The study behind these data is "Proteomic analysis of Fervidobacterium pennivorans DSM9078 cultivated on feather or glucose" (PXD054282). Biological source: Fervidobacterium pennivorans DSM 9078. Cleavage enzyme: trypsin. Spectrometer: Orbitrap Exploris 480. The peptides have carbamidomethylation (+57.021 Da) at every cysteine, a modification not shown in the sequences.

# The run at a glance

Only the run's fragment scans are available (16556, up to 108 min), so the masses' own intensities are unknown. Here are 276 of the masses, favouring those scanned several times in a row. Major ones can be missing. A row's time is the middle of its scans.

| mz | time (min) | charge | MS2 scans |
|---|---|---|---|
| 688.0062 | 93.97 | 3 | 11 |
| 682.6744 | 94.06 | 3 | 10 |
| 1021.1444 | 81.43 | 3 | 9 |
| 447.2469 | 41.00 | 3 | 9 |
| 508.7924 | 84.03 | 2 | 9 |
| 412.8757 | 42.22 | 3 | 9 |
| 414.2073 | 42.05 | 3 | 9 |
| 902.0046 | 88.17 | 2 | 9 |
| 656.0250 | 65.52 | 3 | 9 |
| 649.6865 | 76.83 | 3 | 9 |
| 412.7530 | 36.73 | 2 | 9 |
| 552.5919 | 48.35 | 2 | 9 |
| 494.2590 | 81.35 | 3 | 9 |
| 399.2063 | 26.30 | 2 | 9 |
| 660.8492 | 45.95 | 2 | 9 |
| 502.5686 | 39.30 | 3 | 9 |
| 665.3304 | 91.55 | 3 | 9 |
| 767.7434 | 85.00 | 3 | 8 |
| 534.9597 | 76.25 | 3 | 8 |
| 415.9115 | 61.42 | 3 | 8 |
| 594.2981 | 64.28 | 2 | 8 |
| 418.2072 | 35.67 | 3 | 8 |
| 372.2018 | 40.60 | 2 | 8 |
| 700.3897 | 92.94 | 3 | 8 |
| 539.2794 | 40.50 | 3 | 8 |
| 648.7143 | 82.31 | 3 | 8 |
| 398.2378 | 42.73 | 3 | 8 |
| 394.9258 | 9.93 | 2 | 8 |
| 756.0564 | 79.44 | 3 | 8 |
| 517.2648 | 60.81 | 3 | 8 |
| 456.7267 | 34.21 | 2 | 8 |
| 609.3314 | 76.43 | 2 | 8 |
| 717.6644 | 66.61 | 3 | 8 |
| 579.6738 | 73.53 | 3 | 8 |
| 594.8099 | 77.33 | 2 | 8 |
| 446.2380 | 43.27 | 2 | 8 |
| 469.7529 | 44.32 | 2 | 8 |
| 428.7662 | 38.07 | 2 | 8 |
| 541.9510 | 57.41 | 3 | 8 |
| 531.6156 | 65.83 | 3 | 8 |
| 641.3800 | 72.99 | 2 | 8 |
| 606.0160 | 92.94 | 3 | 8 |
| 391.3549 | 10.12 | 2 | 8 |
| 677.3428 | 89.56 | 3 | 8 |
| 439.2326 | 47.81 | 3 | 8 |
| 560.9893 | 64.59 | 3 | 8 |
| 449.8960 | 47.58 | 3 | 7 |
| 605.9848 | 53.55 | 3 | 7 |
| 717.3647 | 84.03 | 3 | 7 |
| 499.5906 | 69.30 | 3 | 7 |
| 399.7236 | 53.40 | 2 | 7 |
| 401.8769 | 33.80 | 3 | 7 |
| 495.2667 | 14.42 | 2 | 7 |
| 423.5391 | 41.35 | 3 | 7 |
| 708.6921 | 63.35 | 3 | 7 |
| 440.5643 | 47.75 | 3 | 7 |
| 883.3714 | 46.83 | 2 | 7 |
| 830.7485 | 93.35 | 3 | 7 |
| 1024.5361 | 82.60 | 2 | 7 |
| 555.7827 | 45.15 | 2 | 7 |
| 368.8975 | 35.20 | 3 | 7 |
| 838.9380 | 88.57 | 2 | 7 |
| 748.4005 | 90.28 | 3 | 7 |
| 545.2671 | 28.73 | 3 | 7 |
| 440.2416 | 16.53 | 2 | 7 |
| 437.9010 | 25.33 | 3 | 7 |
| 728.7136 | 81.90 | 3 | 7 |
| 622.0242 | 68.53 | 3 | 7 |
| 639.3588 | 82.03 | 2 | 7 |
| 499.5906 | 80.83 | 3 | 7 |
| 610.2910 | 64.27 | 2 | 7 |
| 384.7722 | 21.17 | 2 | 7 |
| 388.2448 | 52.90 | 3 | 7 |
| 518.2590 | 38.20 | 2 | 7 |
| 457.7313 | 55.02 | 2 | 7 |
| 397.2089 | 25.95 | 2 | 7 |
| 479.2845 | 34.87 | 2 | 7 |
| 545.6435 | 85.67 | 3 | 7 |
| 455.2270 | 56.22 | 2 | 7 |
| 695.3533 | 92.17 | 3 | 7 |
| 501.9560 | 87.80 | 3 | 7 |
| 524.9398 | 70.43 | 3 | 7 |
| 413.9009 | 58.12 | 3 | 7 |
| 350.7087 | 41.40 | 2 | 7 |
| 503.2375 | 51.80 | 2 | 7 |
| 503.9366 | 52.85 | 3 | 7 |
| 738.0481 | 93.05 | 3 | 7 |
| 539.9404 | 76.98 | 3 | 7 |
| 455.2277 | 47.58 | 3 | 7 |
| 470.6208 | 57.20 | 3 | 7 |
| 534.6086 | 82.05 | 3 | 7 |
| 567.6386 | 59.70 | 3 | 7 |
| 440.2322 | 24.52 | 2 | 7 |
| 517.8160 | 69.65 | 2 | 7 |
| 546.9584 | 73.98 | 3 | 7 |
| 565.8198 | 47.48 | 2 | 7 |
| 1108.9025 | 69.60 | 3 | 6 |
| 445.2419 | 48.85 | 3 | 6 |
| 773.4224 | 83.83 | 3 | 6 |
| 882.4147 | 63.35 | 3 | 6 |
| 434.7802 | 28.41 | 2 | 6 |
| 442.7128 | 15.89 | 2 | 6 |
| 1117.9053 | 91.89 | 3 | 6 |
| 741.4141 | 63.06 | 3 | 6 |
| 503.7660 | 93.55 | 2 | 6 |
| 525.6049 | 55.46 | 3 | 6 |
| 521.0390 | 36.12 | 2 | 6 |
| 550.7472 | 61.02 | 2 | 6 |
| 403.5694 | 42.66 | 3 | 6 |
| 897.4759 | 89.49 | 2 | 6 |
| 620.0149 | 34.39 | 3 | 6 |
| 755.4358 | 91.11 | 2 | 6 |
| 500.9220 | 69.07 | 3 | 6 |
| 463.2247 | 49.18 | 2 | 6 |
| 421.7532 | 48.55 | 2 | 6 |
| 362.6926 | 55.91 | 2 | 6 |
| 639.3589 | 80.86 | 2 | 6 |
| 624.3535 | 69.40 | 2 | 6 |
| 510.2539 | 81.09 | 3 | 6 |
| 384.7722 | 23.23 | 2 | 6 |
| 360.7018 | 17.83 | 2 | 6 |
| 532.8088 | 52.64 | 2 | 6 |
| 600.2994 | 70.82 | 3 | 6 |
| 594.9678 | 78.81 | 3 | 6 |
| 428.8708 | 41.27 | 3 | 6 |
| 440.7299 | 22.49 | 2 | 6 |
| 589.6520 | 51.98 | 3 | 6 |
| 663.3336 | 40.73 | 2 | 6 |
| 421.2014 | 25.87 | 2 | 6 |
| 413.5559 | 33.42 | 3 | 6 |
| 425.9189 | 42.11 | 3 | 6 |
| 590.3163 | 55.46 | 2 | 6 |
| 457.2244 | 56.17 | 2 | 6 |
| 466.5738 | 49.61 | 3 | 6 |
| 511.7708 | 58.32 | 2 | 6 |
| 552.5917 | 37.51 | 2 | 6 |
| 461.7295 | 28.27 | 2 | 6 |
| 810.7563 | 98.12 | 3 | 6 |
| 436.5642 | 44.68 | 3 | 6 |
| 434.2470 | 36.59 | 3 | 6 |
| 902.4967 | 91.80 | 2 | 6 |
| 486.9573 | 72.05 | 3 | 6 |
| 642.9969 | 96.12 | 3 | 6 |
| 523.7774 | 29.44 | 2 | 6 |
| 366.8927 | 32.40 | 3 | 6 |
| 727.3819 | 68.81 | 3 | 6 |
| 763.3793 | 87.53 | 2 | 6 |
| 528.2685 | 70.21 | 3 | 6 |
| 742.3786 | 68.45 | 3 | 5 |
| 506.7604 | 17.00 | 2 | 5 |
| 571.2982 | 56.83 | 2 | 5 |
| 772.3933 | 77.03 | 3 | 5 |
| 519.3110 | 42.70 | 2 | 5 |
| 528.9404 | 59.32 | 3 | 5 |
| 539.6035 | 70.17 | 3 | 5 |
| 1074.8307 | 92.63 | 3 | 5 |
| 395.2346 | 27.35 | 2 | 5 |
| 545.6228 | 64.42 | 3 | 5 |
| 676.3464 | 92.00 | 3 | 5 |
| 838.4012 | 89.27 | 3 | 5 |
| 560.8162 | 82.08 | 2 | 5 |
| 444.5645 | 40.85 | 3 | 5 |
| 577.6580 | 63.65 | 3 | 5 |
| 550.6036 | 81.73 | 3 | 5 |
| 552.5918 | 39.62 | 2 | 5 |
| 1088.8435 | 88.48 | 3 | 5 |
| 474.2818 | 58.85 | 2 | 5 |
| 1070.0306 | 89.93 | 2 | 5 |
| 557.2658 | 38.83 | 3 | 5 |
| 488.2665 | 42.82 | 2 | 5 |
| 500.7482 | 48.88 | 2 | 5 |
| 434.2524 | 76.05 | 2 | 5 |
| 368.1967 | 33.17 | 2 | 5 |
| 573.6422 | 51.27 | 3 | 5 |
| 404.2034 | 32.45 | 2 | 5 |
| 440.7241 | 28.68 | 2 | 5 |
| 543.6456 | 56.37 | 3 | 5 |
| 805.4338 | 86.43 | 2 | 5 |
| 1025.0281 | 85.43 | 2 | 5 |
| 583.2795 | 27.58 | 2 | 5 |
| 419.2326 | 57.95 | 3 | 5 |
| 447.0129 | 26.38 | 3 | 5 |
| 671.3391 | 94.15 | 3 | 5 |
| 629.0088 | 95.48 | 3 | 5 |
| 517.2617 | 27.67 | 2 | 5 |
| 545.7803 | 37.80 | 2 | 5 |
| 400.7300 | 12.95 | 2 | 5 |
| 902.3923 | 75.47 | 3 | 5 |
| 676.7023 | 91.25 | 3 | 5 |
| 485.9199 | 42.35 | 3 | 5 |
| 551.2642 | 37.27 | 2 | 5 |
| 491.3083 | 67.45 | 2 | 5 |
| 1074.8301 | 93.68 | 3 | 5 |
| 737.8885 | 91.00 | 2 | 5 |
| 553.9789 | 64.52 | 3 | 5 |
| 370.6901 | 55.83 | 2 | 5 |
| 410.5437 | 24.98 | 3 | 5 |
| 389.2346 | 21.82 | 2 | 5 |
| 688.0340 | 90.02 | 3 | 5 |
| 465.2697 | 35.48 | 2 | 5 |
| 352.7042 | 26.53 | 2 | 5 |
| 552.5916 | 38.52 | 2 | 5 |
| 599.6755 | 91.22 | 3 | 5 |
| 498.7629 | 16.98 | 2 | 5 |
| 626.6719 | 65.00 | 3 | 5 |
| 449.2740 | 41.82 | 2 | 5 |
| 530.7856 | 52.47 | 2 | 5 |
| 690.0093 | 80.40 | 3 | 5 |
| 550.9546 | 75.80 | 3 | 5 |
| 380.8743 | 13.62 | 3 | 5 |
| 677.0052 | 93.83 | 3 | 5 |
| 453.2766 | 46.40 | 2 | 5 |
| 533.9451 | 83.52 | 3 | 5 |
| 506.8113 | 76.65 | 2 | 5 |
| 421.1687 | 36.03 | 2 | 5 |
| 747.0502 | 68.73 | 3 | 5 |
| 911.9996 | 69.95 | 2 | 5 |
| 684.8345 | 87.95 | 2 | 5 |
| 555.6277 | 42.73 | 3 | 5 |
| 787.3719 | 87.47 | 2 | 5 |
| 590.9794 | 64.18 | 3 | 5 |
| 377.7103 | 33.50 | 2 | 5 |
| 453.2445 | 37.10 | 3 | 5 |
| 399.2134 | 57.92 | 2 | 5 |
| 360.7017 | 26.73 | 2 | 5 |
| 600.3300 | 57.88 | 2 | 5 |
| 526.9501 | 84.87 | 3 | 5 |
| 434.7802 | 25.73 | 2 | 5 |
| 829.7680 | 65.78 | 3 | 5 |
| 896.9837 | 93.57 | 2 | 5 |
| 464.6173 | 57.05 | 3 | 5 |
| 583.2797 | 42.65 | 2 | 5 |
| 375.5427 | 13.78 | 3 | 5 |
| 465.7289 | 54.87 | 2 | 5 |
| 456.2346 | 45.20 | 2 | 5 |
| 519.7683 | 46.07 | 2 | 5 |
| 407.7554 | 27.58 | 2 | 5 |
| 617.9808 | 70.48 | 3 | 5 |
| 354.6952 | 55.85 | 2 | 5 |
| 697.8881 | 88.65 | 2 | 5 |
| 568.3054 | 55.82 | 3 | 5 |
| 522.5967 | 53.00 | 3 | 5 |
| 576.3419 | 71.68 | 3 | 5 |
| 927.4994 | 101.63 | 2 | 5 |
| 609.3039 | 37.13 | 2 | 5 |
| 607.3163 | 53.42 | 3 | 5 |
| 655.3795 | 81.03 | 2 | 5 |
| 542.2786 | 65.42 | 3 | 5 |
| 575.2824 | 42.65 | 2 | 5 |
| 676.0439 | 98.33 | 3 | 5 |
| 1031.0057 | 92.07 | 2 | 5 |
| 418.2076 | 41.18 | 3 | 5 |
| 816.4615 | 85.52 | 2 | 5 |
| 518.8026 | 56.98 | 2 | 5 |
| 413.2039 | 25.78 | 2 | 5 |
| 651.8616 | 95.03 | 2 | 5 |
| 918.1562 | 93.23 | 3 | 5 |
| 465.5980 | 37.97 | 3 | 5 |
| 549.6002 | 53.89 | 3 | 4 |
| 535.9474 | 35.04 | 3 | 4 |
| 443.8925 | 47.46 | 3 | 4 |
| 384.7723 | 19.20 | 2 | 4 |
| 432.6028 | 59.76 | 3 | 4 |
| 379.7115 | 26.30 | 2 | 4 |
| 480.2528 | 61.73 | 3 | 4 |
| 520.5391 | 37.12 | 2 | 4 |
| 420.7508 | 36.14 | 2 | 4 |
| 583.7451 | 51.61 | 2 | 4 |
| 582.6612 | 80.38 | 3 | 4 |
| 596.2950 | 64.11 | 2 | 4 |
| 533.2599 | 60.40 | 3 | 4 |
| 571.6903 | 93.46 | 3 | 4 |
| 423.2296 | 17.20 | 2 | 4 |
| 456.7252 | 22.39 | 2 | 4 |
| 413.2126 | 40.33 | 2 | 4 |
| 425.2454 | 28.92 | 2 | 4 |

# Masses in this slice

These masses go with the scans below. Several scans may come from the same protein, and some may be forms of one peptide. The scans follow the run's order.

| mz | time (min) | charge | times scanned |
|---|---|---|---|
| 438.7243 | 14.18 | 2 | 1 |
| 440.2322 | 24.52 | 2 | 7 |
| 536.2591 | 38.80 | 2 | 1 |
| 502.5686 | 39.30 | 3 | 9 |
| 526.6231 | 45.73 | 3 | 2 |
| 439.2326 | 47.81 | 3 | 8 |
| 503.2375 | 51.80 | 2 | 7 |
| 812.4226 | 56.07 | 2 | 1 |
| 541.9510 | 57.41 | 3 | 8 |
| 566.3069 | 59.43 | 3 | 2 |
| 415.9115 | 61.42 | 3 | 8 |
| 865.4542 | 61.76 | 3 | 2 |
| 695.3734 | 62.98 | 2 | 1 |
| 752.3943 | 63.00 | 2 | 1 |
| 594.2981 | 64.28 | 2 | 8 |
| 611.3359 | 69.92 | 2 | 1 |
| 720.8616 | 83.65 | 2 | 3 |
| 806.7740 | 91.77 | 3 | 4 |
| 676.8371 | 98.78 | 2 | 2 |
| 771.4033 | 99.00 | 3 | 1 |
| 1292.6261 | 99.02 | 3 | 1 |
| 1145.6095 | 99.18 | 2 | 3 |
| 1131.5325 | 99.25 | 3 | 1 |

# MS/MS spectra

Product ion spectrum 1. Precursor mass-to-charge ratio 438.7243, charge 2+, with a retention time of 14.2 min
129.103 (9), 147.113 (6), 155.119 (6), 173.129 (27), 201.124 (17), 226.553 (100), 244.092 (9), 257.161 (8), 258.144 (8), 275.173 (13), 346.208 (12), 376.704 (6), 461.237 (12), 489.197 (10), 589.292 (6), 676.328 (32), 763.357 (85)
Matched peaks:
m/z 147.11: y1
m/z 275.17: y2
m/z 346.21: y3
m/z 461.24: y4
m/z 589.29: y5
m/z 676.33: y6
m/z 763.36: y7
m/z 201.12: b2
m/z 129.10: y1-H2O
m/z 257.16: y2-H2O
m/z 258.14: y2-NH3
m/z 173.13: a2
m/z 244.09: internal QD
Best match: ISSQDAQK - very strong, 99%
From: ABC-type dipeptide transport system, periplasmic component (Ferpe_1837, H9UEE5)

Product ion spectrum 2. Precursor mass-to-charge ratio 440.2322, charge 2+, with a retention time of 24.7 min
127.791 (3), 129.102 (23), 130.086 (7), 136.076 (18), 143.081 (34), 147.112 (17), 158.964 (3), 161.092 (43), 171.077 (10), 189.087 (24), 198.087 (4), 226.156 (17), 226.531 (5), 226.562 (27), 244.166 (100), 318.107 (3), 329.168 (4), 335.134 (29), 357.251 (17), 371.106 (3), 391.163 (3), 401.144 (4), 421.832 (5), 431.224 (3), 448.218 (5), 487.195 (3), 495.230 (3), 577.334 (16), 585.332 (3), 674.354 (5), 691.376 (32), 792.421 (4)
Matched peaks:
m/z 147.11: y1
m/z 244.17: y2
m/z 357.25: y3
m/z 577.33: y5
m/z 691.38: y6
m/z 792.42: y7
m/z 189.09: b2
m/z 129.10: y1-H2O
m/z 130.09: y1-NH3
m/z 226.16: y2-H2O
m/z 674.35: y6-NH3
m/z 171.08: b2-H2O
m/z 161.09: a2
m/z 431.22: parent-H2O^2+
m/z 335.13: internal NGY
m/z 448.22: internal NGYL
m/z 136.08: immonium Y
Best match: STNGYLPK - very strong, 99%
From: ABC-type dipeptide transport system, periplasmic component (Ferpe_1837, H9UEE5)

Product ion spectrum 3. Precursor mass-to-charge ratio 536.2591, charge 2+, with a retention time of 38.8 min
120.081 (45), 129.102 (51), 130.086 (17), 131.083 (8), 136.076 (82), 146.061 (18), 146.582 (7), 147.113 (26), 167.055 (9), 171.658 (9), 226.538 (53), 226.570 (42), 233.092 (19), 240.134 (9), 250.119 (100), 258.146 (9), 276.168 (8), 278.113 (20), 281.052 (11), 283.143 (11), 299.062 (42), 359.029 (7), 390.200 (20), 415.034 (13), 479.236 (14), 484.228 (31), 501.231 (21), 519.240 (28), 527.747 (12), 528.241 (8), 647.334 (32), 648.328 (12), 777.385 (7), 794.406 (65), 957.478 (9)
Matched peaks:
m/z 147.11: y1
m/z 390.20: y3
m/z 519.24: y4
m/z 647.33: y5
m/z 794.41: y6
m/z 957.48: y7
m/z 479.24: y7^2+
m/z 278.11: b2
m/z 129.10: y1-H2O
m/z 130.09: y1-NH3
m/z 258.15: y2-H2O
m/z 501.23: y4-H2O
m/z 777.39: y6-NH3
m/z 250.12: a2
m/z 527.75: parent-NH3^2+
m/z 276.17: internal FK
m/z 120.08: immonium F
m/z 136.08: immonium Y
Best match: NYFKENEK - very strong, 99%
From: ABC-type dipeptide transport system, periplasmic component (Ferpe_1837, H9UEE5)

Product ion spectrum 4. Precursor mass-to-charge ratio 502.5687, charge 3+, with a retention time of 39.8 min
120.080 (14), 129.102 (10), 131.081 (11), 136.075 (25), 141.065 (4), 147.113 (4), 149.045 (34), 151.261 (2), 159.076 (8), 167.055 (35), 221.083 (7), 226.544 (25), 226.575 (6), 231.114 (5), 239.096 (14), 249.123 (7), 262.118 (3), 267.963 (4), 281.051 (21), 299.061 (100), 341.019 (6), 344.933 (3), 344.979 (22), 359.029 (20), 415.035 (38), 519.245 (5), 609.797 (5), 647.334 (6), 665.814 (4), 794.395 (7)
Against scan 3, this peptide measures about 434.18 Da heavier. The peaks in common include that scan's y1, y4, y5 and y6.
Matched peaks:
m/z 147.11: y1
m/z 519.25: y4
m/z 647.33: y5
m/z 794.40: y6
m/z 609.80: y9^2+
m/z 159.08: b2
m/z 129.10: y1-H2O
m/z 665.81: y10-NH3^2+
m/z 141.07: b2-H2O
m/z 131.08: a2
m/z 120.08: immonium F
m/z 136.08: immonium Y
Best match: GTEFNYFKENEK - very strong, 99%
From: ABC-type dipeptide transport system, periplasmic component (Ferpe_1837, H9UEE5)

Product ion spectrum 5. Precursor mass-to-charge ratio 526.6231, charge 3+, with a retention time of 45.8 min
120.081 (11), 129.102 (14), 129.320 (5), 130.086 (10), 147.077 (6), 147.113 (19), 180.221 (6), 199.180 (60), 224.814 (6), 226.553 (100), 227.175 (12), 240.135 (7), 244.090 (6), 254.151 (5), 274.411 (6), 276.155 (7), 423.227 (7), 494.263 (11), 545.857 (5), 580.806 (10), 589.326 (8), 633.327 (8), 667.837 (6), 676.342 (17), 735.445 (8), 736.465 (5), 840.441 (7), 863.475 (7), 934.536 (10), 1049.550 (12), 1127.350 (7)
Matched peaks:
m/z 147.11: y1
m/z 276.16: y2
m/z 423.23: y3
m/z 494.26: y4
m/z 735.45: y6
m/z 934.54: y8
m/z 1049.55: y9
m/z 589.33: y10^2+
m/z 676.34: y12^2+
m/z 227.18: b2
m/z 129.10: y1-H2O
m/z 130.09: y1-NH3
m/z 580.81: y10-NH3^2+
m/z 667.84: y12-NH3^2+
m/z 199.18: a2
m/z 120.08: immonium F
Best match: IISSQDAQKLAFEK - very strong, 99%
From: ABC-type dipeptide transport system, periplasmic component (Ferpe_1837, H9UEE5)

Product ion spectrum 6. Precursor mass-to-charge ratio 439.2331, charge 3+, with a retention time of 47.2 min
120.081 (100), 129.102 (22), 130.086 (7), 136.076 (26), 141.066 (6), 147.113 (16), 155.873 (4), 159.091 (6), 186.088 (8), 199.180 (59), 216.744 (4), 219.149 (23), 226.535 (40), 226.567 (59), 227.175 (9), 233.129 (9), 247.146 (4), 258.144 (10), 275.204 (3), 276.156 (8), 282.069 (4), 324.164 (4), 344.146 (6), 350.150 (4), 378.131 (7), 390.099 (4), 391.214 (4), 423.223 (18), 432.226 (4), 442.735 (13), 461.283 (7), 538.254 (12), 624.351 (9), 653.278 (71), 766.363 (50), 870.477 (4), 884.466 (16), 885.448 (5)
Matched peaks:
m/z 147.11: y1
m/z 275.20: y2
m/z 461.28: y3
m/z 624.35: y4
m/z 884.47: y6
m/z 442.74: y6^2+
m/z 247.15: b2
m/z 432.23: b4
m/z 129.10: y1-H2O
m/z 130.09: y1-NH3
m/z 219.15: a2
m/z 120.08: immonium F
m/z 136.08: immonium Y
m/z 159.09: immonium W
Best match: FVANPYYWKK - very strong, 99%
From: ABC-type dipeptide transport system, periplasmic component (Ferpe_1837, H9UEE5)

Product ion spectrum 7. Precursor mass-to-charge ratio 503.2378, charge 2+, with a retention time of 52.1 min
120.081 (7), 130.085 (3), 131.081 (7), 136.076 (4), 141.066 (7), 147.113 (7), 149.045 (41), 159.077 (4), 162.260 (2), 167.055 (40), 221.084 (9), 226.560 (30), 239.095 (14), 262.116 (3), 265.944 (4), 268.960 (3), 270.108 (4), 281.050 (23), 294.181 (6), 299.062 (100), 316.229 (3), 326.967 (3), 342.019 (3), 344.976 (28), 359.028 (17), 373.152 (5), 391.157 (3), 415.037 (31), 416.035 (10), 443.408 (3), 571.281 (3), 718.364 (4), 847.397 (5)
Matched peaks:
m/z 147.11: y1
m/z 294.18: y2
m/z 571.28: y4
m/z 718.36: y5
m/z 847.40: y6
m/z 159.08: b2
m/z 130.09: y1-NH3
m/z 141.07: b2-H2O
m/z 270.11: b3-H2O
m/z 131.08: a2
m/z 120.08: immonium F
m/z 136.08: immonium Y
Best match: GTEFNYFK - strong, 90%
From: ABC-type dipeptide transport system, periplasmic component (Ferpe_1837, H9UEE5)

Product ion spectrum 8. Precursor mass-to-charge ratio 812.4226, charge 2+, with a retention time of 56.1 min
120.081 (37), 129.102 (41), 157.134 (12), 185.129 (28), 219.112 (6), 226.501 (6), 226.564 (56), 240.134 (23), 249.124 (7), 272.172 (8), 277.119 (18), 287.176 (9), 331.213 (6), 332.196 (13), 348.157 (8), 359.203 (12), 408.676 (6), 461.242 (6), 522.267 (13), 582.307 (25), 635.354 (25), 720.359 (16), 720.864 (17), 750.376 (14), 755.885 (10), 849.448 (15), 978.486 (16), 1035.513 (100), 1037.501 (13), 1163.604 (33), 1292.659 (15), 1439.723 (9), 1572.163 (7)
Matched peaks:
m/z 272.17: y2
m/z 359.20: y3
m/z 522.27: y4
m/z 635.35: y5
m/z 750.38: y6
m/z 849.45: y7
m/z 978.49: y8
m/z 1035.51: y9
m/z 1163.60: y10
m/z 582.31: y10^2+
m/z 1292.66: y11
m/z 1439.72: y12
m/z 720.36: y12^2+
m/z 755.89: y13^2+
m/z 185.13: b2
m/z 332.20: b3
m/z 461.24: b4
m/z 157.13: a2
m/z 219.11: internal AF
m/z 249.12: internal FE-CO
m/z 277.12: internal FE
m/z 348.16: internal AFE
m/z 120.08: immonium F
m/z 720.86: y12^2+ M+1
Best match: LAFEKGEVDIYSPR - very strong, 99%
From: ABC-type dipeptide transport system, periplasmic component (Ferpe_1837, H9UEE5)

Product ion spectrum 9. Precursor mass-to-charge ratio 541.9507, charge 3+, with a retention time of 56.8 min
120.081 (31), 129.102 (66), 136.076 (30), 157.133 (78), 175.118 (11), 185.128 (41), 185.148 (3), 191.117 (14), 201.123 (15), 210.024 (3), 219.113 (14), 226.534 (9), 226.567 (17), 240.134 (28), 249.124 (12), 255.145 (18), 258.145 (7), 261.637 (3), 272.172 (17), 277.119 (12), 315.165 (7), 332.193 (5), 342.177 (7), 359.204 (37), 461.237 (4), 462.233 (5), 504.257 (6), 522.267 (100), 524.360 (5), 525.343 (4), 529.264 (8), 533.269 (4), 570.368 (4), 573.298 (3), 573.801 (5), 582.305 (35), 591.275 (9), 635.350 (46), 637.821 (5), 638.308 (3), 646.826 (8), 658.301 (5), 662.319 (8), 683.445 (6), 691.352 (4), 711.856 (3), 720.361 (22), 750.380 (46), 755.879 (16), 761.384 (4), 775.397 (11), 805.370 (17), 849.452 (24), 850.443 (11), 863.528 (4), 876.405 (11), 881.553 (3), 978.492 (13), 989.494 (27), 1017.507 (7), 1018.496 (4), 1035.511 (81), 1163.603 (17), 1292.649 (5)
The same neutral mass as scan 8, at another charge. The peaks in common include scan 8's y7, y8, y9, y10, y10^2+, y11, y12^2+ and y13^2+.
Matched peaks:
m/z 175.12: y1
m/z 272.17: y2
m/z 359.20: y3
m/z 522.27: y4
m/z 261.64: y4^2+
m/z 635.35: y5
m/z 750.38: y6
m/z 849.45: y7
m/z 978.49: y8
m/z 1035.51: y9
m/z 1163.60: y10
m/z 582.31: y10^2+
m/z 1292.65: y11
m/z 646.83: y11^2+
m/z 720.36: y12^2+
m/z 755.88: y13^2+
m/z 185.13: b2
m/z 332.19: b3
m/z 461.24: b4
m/z 775.40: b7
m/z 989.49: b9
m/z 255.15: y2-NH3
m/z 342.18: y3-NH3
m/z 504.26: y4-H2O
m/z 1017.51: y9-H2O
m/z 573.30: y10-H2O^2+
m/z 637.82: y11-H2O^2+
m/z 638.31: y11-NH3^2+
m/z 315.17: b6-NH3^2+
m/z 157.13: a2
m/z 191.12: internal AF-CO
m/z 219.11: internal AF
m/z 240.13: internal EK-H2O
m/z 249.12: internal FE-CO
m/z 258.15: internal EK
m/z 277.12: internal FE
m/z 462.23: internal FEKG
m/z 120.08: immonium F
m/z 136.08: immonium Y
Best match: LAFEKGEVDIYSPR - very strong, 99%
From: ABC-type dipeptide transport system, periplasmic component (Ferpe_1837, H9UEE5)

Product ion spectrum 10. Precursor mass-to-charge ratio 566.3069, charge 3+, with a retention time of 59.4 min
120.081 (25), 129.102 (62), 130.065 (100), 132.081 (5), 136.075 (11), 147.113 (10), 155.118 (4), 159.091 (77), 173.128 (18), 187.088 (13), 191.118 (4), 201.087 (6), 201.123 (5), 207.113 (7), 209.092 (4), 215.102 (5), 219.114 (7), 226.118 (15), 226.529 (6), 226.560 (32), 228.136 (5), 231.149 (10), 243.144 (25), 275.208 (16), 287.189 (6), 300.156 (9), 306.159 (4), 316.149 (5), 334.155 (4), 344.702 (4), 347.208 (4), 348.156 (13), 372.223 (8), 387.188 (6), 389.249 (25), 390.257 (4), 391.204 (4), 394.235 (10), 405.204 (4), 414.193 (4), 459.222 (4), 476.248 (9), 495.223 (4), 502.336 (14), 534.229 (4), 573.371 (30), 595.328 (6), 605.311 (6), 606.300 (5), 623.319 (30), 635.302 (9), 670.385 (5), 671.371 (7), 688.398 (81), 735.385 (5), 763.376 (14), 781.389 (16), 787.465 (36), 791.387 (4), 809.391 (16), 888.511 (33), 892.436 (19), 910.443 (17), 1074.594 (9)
Matched peaks:
m/z 147.11: y1
m/z 275.21: y2
m/z 389.25: y3
m/z 502.34: y4
m/z 573.37: y5
m/z 287.19: y5^2+
m/z 688.40: y6
m/z 344.70: y6^2+
m/z 787.47: y7
m/z 394.24: y7^2+
m/z 888.51: y8
m/z 1074.59: y9
m/z 347.21: b3
m/z 476.25: b4
m/z 623.32: b5
m/z 809.39: b6
m/z 405.20: b6^2+
m/z 910.44: b7
m/z 129.10: y1-H2O
m/z 372.22: y3-NH3
m/z 670.39: y6-H2O
m/z 671.37: y6-NH3
m/z 459.22: b4-NH3
m/z 605.31: b5-H2O
m/z 606.30: b5-NH3
m/z 791.39: b6-H2O
m/z 892.44: b7-H2O
m/z 173.13: internal TV-CO
m/z 191.12: internal FA-CO
m/z 201.09: internal AE
m/z 201.12: internal TV
m/z 215.10: internal VD
m/z 219.11: internal FA
m/z 228.14: internal IN
m/z 243.14: internal NK
m/z 300.16: internal DAI
m/z 306.16: internal FW-CO
m/z 316.15: internal TVD
m/z 334.16: internal FW
m/z 348.16: internal FAE
m/z 387.19: internal TVDA
m/z 495.22: internal FAEF
m/z 120.08: immonium F
m/z 159.09: immonium W
Best match: KFAEFWTVDAINKK - very strong, 99%
From: ABC-type dipeptide transport system, periplasmic component (Ferpe_1837, H9UEE5)

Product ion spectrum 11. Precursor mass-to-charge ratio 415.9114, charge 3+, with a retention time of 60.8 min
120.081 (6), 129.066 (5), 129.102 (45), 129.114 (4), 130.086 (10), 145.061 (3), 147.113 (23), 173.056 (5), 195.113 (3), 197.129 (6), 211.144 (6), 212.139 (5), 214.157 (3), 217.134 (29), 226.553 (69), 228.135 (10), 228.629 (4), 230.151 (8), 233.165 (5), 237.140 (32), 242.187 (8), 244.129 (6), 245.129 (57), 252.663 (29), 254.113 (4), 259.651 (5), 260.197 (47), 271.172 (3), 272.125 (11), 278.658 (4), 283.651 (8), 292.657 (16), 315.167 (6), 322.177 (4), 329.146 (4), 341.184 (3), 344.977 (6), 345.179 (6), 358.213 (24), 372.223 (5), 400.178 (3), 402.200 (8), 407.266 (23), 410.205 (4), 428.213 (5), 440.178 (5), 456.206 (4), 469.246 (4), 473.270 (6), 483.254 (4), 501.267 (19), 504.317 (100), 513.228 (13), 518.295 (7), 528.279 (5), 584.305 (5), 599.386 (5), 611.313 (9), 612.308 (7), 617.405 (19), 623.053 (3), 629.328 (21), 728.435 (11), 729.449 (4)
Matched peaks:
m/z 147.11: y1
m/z 260.20: y2
m/z 407.27: y3
m/z 504.32: y4
m/z 252.66: y4^2+
m/z 617.41: y5
m/z 230.15: b2
m/z 345.18: b3
m/z 402.20: b4
m/z 501.27: b5
m/z 629.33: b6
m/z 315.17: b6^2+
m/z 129.10: y1-H2O
m/z 130.09: y1-NH3
m/z 242.19: y2-H2O
m/z 728.44: y6-NH3
m/z 212.14: b2-H2O
m/z 483.25: b5-H2O
m/z 611.31: b6-H2O
m/z 473.27: a5
m/z 145.06: internal DG-CO
m/z 173.06: internal DG
m/z 211.14: internal LP
m/z 217.13: internal PF-CO
m/z 228.14: internal VQ
m/z 244.13: internal KD
m/z 245.13: internal PF
m/z 272.13: internal DGV
m/z 358.21: internal LPF
m/z 120.08: immonium F
Best match: TKDGVQLPFLK - very strong, 99%
From: ABC-type dipeptide transport system, periplasmic component (Ferpe_1837, H9UEE5)

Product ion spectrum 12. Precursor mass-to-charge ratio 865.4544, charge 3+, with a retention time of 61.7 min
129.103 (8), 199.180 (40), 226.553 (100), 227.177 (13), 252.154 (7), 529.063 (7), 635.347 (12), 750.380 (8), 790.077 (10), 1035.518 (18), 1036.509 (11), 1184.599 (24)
Compared with scan 8, the neutral mass is about 970.51 Da heavier. Shared peaks include that scan's y5, y6 and y9.
Matched peaks:
m/z 635.35: y5
m/z 750.38: y6
m/z 1035.52: y9
m/z 1184.60: y21^2+
m/z 227.18: b2
m/z 199.18: a2
Best match: IISSQDAQKLAFEKGEVDIYSPR - weak, 60%
From: ABC-type dipeptide transport system, periplasmic component (Ferpe_1837, H9UEE5), if the peptide is right

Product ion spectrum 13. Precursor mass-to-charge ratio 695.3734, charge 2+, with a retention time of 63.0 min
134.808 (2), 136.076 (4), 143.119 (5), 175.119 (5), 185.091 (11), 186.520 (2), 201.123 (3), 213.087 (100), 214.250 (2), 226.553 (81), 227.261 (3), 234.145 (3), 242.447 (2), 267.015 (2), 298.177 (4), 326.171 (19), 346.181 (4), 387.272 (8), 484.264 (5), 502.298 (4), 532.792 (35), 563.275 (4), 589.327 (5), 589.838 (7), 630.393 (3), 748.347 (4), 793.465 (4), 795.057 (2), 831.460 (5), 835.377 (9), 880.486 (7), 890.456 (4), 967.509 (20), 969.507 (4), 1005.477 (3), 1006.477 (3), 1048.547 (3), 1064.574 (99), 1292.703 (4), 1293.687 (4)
Matched peaks:
m/z 175.12: y1
m/z 387.27: y3
m/z 502.30: y4
m/z 630.39: y5
m/z 793.47: y6
m/z 880.49: y7
m/z 484.26: y8^2+
m/z 1064.57: y9
m/z 532.79: y9^2+
m/z 589.33: y10^2+
m/z 213.09: b2
m/z 326.17: b3
m/z 185.09: a2
m/z 298.18: a3
m/z 136.08: immonium Y
Best match: PDIPSSYKDVIR - very strong, 99%
From: ABC-type dipeptide transport system, periplasmic component (Ferpe_1837, H9UEE5)

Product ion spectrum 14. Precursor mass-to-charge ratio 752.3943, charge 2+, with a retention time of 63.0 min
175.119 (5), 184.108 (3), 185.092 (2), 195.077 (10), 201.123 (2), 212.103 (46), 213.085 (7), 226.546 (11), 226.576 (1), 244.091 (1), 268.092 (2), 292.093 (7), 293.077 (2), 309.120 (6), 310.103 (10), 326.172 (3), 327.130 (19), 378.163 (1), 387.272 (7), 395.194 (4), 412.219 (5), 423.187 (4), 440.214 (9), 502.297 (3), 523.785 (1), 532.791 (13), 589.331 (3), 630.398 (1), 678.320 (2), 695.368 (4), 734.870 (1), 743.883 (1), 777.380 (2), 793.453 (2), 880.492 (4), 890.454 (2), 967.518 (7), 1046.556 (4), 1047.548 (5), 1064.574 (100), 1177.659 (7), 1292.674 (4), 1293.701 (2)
Compared with scan 13, the neutral mass is about 114.04 Da heavier. Shared peaks include that scan's y3, y4, y5, y6, y7, y9, y9^2+ and y10^2+. Moved by the same mass: that scan's b2 to 327.13 (b3 here), b3 to 440.21 (b4 here).
Matched peaks:
m/z 175.12: y1
m/z 387.27: y3
m/z 502.30: y4
m/z 630.40: y5
m/z 793.45: y6
m/z 880.49: y7
m/z 967.52: y8
m/z 1064.57: y9
m/z 532.79: y9^2+
m/z 1177.66: y10
m/z 589.33: y10^2+
m/z 1292.67: y11
m/z 695.37: y12^2+
m/z 212.10: b2
m/z 327.13: b3
m/z 440.21: b4
m/z 1046.56: y9-H2O
m/z 1047.55: y9-NH3
m/z 523.79: y9-H2O^2+
m/z 195.08: b2-NH3
m/z 309.12: b3-H2O
m/z 310.10: b3-NH3
m/z 423.19: b4-NH3
m/z 184.11: a2
m/z 412.22: a4
m/z 743.88: parent-NH3^2+
m/z 185.09: internal PS
m/z 213.09: internal PD
m/z 326.17: internal PDI
Best match: NPDIPSSYKDVIR - very strong, 99%
From: ABC-type dipeptide transport system, periplasmic component (Ferpe_1837, H9UEE5)

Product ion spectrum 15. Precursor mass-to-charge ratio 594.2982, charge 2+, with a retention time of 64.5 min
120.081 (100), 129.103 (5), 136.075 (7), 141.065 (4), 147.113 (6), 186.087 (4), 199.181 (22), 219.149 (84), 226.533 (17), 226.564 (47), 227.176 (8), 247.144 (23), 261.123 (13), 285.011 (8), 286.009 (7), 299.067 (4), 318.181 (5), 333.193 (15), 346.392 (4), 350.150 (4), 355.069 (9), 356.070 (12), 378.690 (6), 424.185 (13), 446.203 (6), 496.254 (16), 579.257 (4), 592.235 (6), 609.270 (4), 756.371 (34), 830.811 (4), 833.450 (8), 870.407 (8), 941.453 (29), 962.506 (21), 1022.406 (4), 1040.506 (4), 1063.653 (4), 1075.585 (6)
Relative to scan 6, the neutral mass is about 128.10 Da lighter. The peaks in common include scan 6's b2 and y1. Shifted by that mass, divided by the ion's charge: scan 6's y3 to 333.19 (y2 here), y4 to 496.25 (y3 here), y6 to 756.37 (y5 here), y6^2+ to 378.69 (y5^2+ here).
Matched peaks:
m/z 147.11: y1
m/z 333.19: y2
m/z 496.25: y3
m/z 756.37: y5
m/z 378.69: y5^2+
m/z 870.41: y6
m/z 941.45: y7
m/z 1040.51: y8
m/z 247.14: b2
m/z 318.18: b3
m/z 129.10: y1-H2O
m/z 219.15: a2
m/z 186.09: internal AN
m/z 261.12: internal PY
m/z 350.15: internal YW
m/z 424.19: internal PYY
m/z 446.20: internal ANPY
m/z 120.08: immonium F
m/z 136.08: immonium Y
Best match: FVANPYYWK - very strong, 99%
From: ABC-type dipeptide transport system, periplasmic component (Ferpe_1837, H9UEE5)

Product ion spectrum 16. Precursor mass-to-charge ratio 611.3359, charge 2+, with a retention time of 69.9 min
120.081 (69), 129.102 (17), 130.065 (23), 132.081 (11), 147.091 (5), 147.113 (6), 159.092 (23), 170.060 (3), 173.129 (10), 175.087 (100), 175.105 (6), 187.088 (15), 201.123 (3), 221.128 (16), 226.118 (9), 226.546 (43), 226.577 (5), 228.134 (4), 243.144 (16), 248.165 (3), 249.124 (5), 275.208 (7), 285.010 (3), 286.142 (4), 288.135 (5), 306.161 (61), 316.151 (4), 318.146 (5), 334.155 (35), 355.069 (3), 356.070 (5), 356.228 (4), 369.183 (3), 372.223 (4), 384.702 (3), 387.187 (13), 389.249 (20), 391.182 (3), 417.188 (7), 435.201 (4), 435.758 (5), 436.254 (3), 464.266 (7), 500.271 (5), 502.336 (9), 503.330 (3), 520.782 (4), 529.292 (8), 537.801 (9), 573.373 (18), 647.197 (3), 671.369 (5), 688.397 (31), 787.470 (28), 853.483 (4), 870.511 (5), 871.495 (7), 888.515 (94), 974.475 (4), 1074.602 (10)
Against scan 10, this peptide measures about 475.24 Da lighter. Recurring here: scan 10's y2, y3, y4, y5, y6, y7, y8 and y9. Moved by the same mass: scan 10's b6 to 334.16 (b2 here), b7 to 435.20 (b3 here).
Matched peaks:
m/z 147.11: y1
m/z 275.21: y2
m/z 389.25: y3
m/z 502.34: y4
m/z 573.37: y5
m/z 688.40: y6
m/z 787.47: y7
m/z 888.52: y8
m/z 1074.60: y9
m/z 537.80: y9^2+
m/z 334.16: b2
m/z 435.20: b3
m/z 129.10: y1-H2O
m/z 372.22: y3-NH3
m/z 671.37: y6-NH3
m/z 870.51: y8-H2O
m/z 871.50: y8-NH3
m/z 435.76: y8-H2O^2+
m/z 436.25: y8-NH3^2+
m/z 529.29: y9-NH3^2+
m/z 417.19: b3-H2O
m/z 306.16: a2
m/z 173.13: internal TV-CO
m/z 201.12: internal TV
m/z 228.13: internal IN
m/z 243.14: internal NK
m/z 286.14: internal VDA
m/z 288.14: internal WT
m/z 316.15: internal TVD
m/z 356.23: internal INK
m/z 387.19: internal TVDA
m/z 120.08: immonium F
m/z 159.09: immonium W
Best match: FWTVDAINKK - very strong, 99%
From: ABC-type dipeptide transport system, periplasmic component (Ferpe_1837, H9UEE5)

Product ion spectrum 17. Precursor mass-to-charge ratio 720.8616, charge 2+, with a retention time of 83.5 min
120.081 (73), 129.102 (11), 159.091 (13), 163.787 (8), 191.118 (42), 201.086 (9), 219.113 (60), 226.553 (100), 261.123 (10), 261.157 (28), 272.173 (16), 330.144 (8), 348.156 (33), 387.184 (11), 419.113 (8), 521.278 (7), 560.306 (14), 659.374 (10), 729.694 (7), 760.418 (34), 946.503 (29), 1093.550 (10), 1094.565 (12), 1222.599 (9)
Matched peaks:
m/z 261.16: y2
m/z 560.31: y5
m/z 659.37: y6
m/z 760.42: y7
m/z 946.50: y8
m/z 1222.60: y10
m/z 219.11: b2
m/z 348.16: b3
m/z 129.10: y1-H2O
m/z 330.14: b3-H2O
m/z 191.12: a2
m/z 201.09: internal AE
m/z 120.08: immonium F
m/z 159.09: immonium W
Best match: FAEFWTVDAINK - very strong, 99%
From: ABC-type dipeptide transport system, periplasmic component (Ferpe_1837, H9UEE5)

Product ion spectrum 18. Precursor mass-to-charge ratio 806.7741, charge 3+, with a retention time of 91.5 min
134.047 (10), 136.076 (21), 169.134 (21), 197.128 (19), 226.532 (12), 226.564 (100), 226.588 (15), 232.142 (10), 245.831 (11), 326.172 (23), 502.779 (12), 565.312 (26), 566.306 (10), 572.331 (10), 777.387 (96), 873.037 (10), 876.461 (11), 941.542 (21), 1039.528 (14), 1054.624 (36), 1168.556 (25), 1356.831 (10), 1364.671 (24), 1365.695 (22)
Matched peaks:
m/z 565.31: y4
m/z 777.39: y6
m/z 876.46: y7
m/z 1039.53: y8
m/z 1168.56: y9
m/z 1364.67: y11
m/z 941.54: b9
m/z 1054.62: b10
m/z 169.13: internal PV-CO
m/z 197.13: internal PV
m/z 326.17: internal PVE
m/z 136.08: immonium Y
Best match: KEIVGLGPFIPVEYVPDQYVR - strong, 90%
From: ABC-type dipeptide transport system, periplasmic component (Ferpe_1837, H9UEE5)

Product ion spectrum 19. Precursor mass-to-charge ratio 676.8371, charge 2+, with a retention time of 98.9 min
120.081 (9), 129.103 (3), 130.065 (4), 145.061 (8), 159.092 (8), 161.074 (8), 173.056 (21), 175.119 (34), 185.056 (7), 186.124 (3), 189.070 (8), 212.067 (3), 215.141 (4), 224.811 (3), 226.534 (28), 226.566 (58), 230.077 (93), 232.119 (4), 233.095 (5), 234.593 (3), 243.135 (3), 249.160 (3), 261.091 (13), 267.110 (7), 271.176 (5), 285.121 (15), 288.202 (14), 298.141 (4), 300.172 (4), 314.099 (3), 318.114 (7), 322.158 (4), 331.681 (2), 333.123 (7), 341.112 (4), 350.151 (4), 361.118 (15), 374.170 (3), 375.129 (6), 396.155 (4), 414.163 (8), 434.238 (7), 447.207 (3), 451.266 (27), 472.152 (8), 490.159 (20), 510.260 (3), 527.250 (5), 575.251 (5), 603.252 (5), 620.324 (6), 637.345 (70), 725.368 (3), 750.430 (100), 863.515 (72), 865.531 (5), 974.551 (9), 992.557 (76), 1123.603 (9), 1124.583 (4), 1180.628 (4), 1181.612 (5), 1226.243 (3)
Matched peaks:
m/z 175.12: y1
m/z 288.20: y2
m/z 451.27: y3
m/z 637.35: y4
m/z 750.43: y5
m/z 863.52: y6
m/z 992.56: y7
m/z 1123.60: y8
m/z 1180.63: y9
m/z 173.06: b2
m/z 230.08: b3
m/z 361.12: b4
m/z 490.16: b5
m/z 603.25: b6
m/z 271.18: y2-NH3
m/z 434.24: y3-NH3
m/z 620.32: y4-NH3
m/z 974.55: y7-H2O
m/z 212.07: b3-H2O
m/z 472.15: b5-H2O
m/z 145.06: a2
m/z 333.12: a4
m/z 575.25: a6
m/z 161.07: internal GM-CO
m/z 189.07: internal GM
m/z 215.14: internal EI-CO
m/z 233.10: internal ME-CO
m/z 243.14: internal EI
m/z 261.09: internal ME
m/z 300.17: internal IW
m/z 318.11: internal GME
m/z 322.16: internal WY-CO
m/z 350.15: internal WY
m/z 159.09: immonium W
Best match: DGGMEIIWYLR - very strong, 99%
From: ABC-type dipeptide transport system, periplasmic component (Ferpe_1837, H9UEE5)

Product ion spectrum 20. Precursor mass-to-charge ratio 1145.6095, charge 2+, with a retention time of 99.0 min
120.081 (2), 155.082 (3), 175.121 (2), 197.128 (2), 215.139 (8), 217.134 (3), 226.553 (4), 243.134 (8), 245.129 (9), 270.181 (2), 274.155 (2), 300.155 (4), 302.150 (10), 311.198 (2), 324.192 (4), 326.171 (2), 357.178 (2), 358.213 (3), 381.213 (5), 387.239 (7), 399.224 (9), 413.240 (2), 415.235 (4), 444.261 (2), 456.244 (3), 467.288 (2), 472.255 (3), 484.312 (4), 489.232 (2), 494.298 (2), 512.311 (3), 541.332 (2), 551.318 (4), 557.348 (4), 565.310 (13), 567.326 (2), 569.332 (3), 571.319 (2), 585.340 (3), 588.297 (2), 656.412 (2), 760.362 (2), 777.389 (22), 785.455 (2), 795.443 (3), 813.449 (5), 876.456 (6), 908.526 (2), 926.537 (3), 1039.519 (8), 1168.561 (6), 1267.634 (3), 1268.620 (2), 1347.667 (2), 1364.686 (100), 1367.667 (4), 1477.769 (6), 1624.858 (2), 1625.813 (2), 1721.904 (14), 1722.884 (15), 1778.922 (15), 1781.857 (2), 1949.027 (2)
Relative to scan 18, the neutral mass is about 128.10 Da lighter. The peaks in common include scan 18's y4, y6, y7, y8, y9 and y11. Moved by the same mass: that scan's b9 to 813.45 (b8 here), b10 to 926.54 (b9 here).
Matched peaks:
m/z 175.12: y1
m/z 565.31: y4
m/z 777.39: y6
m/z 876.46: y7
m/z 1039.52: y8
m/z 1168.56: y9
m/z 1267.63: y10
m/z 1364.69: y11
m/z 1477.77: y12
m/z 1624.86: y13
m/z 1721.90: y14
m/z 1778.92: y15
m/z 1949.03: y17
m/z 243.13: b2
m/z 399.22: b4
m/z 512.31: b5
m/z 569.33: b6
m/z 813.45: b8
m/z 926.54: b9
m/z 760.36: y6-NH3
m/z 1347.67: y11-NH3
m/z 324.19: b3-H2O
m/z 381.21: b4-H2O
m/z 494.30: b5-H2O
m/z 551.32: b6-H2O
m/z 795.44: b8-H2O
m/z 908.53: b9-H2O
m/z 215.14: a2
m/z 484.31: a5
m/z 541.33: a6
m/z 785.46: a8
m/z 155.08: internal GP
m/z 197.13: internal PV
m/z 217.13: internal PF-CO
m/z 245.13: internal PF
m/z 270.18: internal IVG
m/z 302.15: internal GPF
m/z 326.17: internal PVE
m/z 358.21: internal PFI
m/z 415.24: internal LGPF
m/z 489.23: internal PVEY
m/z 120.08: immonium F
Best match: EIVGLGPFIPVEYVPDQYVR - very strong, 99%
From: ABC-type dipeptide transport system, periplasmic component (Ferpe_1837, H9UEE5)

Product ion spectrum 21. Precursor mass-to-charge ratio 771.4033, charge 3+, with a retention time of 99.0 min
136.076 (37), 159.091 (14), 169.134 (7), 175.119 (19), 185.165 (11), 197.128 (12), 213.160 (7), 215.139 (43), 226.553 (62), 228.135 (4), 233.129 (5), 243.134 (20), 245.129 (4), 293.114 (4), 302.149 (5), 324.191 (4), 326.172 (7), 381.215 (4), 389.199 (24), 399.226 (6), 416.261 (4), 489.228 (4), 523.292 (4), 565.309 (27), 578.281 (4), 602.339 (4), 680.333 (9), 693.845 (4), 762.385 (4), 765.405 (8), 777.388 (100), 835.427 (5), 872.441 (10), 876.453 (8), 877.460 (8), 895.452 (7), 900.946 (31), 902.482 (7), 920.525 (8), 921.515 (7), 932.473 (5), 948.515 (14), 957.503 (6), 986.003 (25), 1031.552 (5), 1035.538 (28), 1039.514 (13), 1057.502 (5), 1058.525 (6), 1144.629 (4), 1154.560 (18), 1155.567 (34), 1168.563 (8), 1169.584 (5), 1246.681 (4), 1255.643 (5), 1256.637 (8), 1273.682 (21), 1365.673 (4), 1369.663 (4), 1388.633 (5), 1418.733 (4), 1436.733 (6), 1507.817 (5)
Matched peaks: none made
Best match: no confident match

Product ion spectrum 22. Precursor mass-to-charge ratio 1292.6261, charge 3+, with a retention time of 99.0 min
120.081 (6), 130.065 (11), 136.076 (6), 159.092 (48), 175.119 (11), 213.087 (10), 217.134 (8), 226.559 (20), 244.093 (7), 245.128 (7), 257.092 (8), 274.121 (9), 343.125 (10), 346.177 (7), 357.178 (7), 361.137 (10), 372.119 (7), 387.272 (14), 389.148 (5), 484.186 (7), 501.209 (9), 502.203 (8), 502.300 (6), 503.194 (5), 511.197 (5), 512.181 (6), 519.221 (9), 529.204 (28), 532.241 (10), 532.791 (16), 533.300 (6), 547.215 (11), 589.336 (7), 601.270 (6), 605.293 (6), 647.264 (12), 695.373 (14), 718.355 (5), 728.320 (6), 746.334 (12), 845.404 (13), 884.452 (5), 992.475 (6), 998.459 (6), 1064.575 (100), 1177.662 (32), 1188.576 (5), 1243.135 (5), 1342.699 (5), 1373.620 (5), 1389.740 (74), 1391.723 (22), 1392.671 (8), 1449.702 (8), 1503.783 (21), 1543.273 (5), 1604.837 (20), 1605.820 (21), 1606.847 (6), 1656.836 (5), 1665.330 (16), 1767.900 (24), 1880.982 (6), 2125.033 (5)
Relative to scan 14, this peptide measures about 2372.08 Da heavier. Shared peaks include scan 14's y1, y3, y4, y9, y9^2+, y10, y10^2+ and y12^2+.
Matched peaks:
m/z 175.12: y1
m/z 387.27: y3
m/z 502.30: y4
m/z 1064.58: y9
m/z 532.79: y9^2+
m/z 1177.66: y10
m/z 589.34: y10^2+
m/z 1389.74: y12
m/z 695.37: y12^2+
m/z 1503.78: y13
m/z 1604.84: y14
m/z 1767.90: y15
m/z 884.45: y15^2+
m/z 1880.98: y16
m/z 1243.14: y21^2+
m/z 1543.27: y27^2+
m/z 1665.33: y29^2+
m/z 274.12: b2
m/z 389.15: b3
m/z 547.22: b5
m/z 1656.84: y29-NH3^2+
m/z 529.20: b5-H2O
m/z 519.22: a5
m/z 213.09: internal PD
m/z 217.13: internal PF-CO
m/z 244.09: internal NE
m/z 245.13: internal PF
m/z 346.18: internal TPF
m/z 357.18: internal LNE
m/z 361.14: internal SDGT
m/z 532.24: internal PFTAD
m/z 647.26: internal PFTADD
m/z 120.08: immonium F
m/z 136.08: immonium Y
m/z 159.09: immonium W
Best match: WSDGTPFTADDVVFTLNEIYTNPDIPSSYKDVIR - strong, 90%
From: ABC-type dipeptide transport system, periplasmic component (Ferpe_1837, H9UEE5)

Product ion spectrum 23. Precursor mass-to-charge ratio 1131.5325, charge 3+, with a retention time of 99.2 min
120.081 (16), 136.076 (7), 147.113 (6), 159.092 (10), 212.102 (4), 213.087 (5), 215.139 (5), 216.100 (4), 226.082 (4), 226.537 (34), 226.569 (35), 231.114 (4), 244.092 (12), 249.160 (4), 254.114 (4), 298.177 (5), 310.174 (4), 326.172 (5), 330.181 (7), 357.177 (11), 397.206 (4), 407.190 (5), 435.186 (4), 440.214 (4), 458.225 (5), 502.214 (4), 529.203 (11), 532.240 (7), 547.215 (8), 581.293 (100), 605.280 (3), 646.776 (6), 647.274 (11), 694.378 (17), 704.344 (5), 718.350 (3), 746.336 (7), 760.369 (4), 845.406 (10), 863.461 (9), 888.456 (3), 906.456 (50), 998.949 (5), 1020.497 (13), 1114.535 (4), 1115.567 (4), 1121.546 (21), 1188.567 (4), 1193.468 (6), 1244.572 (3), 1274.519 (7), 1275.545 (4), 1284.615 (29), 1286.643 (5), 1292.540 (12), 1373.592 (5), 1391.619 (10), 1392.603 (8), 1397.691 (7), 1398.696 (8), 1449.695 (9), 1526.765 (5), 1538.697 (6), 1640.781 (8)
Compared with scan 22, the neutral mass is about 483.28 Da lighter. Shared peaks include that scan's b5. Shifted by that mass: scan 22's y9 to 581.29 (y5 here), y10 to 694.38 (y6 here), y12 to 906.46 (y8 here), y13 to 1020.50 (y9 here), y14 to 1121.55 (y10 here).
Matched peaks:
m/z 147.11: y1
m/z 310.17: y2
m/z 397.21: y3
m/z 581.29: y5
m/z 694.38: y6
m/z 906.46: y8
m/z 1020.50: y9
m/z 1121.55: y10
m/z 1284.62: y11
m/z 1397.69: y12
m/z 1640.78: y14
m/z 547.22: b5
m/z 1193.47: b11
m/z 1292.54: b12
m/z 1391.62: b13
m/z 1538.70: b14
m/z 888.46: y8-H2O
m/z 529.20: b5-H2O
m/z 1274.52: b12-H2O
m/z 1373.59: b13-H2O
m/z 212.10: internal NP
m/z 213.09: internal PD
m/z 215.14: internal TL
m/z 216.10: internal TN
m/z 226.08: internal NE-H2O
m/z 244.09: internal NE
m/z 298.18: internal IPS
m/z 326.17: internal PDI
m/z 357.18: internal LNE
m/z 435.19: internal FTAD
m/z 440.21: internal NPDI
m/z 458.23: internal TLNE
m/z 532.24: internal PFTAD
m/z 120.08: immonium F
m/z 136.08: immonium Y
m/z 159.09: immonium W
m/z 1398.70: y12 M+1
Best match: WSDGTPFTADDVVFTLNEIYTNPDIPSSYK - very strong, 99%
From: ABC-type dipeptide transport system, periplasmic component (Ferpe_1837, H9UEE5)

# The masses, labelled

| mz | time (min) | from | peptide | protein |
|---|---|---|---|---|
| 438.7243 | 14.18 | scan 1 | ISSQDAQK | ABC-type dipeptide transport system, periplasmic component (H9UEE5) |
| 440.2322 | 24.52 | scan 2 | STNGYLPK | ABC-type dipeptide transport system, periplasmic component (H9UEE5) |
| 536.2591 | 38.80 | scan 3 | NYFKENEK | ABC-type dipeptide transport system, periplasmic component (H9UEE5) |
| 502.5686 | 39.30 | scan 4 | GTEFNYFKENEK | ABC-type dipeptide transport system, periplasmic component (H9UEE5) |
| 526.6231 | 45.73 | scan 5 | IISSQDAQKLAFEK | ABC-type dipeptide transport system, periplasmic component (H9UEE5) |
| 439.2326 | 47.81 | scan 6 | FVANPYYWKK | ABC-type dipeptide transport system, periplasmic component (H9UEE5) |
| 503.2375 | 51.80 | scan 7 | GTEFNYFK | ABC-type dipeptide transport system, periplasmic component (H9UEE5) |
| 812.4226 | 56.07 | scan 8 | LAFEKGEVDIYSPR | ABC-type dipeptide transport system, periplasmic component (H9UEE5) |
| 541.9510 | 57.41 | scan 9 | LAFEKGEVDIYSPR | ABC-type dipeptide transport system, periplasmic component (H9UEE5) |
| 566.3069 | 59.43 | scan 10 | KFAEFWTVDAINKK | ABC-type dipeptide transport system, periplasmic component (H9UEE5) |
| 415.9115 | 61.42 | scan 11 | TKDGVQLPFLK | ABC-type dipeptide transport system, periplasmic component (H9UEE5) |
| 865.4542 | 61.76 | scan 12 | IISSQDAQKLAFEKGEVDIYSPR (uncertain) | ABC-type dipeptide transport system, periplasmic component (H9UEE5), if the peptide is right |
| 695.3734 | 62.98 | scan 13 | PDIPSSYKDVIR | ABC-type dipeptide transport system, periplasmic component (H9UEE5) |
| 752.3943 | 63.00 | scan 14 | NPDIPSSYKDVIR | ABC-type dipeptide transport system, periplasmic component (H9UEE5) |
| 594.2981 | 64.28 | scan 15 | FVANPYYWK | ABC-type dipeptide transport system, periplasmic component (H9UEE5) |
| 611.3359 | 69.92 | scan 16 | FWTVDAINKK | ABC-type dipeptide transport system, periplasmic component (H9UEE5) |
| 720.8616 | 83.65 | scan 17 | FAEFWTVDAINK | ABC-type dipeptide transport system, periplasmic component (H9UEE5) |
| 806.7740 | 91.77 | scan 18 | KEIVGLGPFIPVEYVPDQYVR | ABC-type dipeptide transport system, periplasmic component (H9UEE5) |
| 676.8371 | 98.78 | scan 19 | DGGMEIIWYLR | ABC-type dipeptide transport system, periplasmic component (H9UEE5) |
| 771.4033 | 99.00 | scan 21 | unknown | - |
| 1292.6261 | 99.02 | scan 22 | WSDGTPFTADDVVFTLNEIYTNPDIPSSYKDVIR | ABC-type dipeptide transport system, periplasmic component (H9UEE5) |
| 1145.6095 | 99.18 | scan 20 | EIVGLGPFIPVEYVPDQYVR | ABC-type dipeptide transport system, periplasmic component (H9UEE5) |
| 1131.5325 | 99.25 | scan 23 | WSDGTPFTADDVVFTLNEIYTNPDIPSSYK | ABC-type dipeptide transport system, periplasmic component (H9UEE5) |

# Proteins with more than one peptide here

- Scans 1, 2, 3, 4, 5, 6, 7, 8, 9, 10, 11, 13, 14, 15, 16, 17, 18, 19, 20, 22 and 23: 20 peptides of ABC-type dipeptide transport system, periplasmic component (Ferpe_1837, H9UEE5). These scans cover residues 95-105, 110-151, 194-248 and 254-288 of its 577 residues. Scan 12 may belong here too.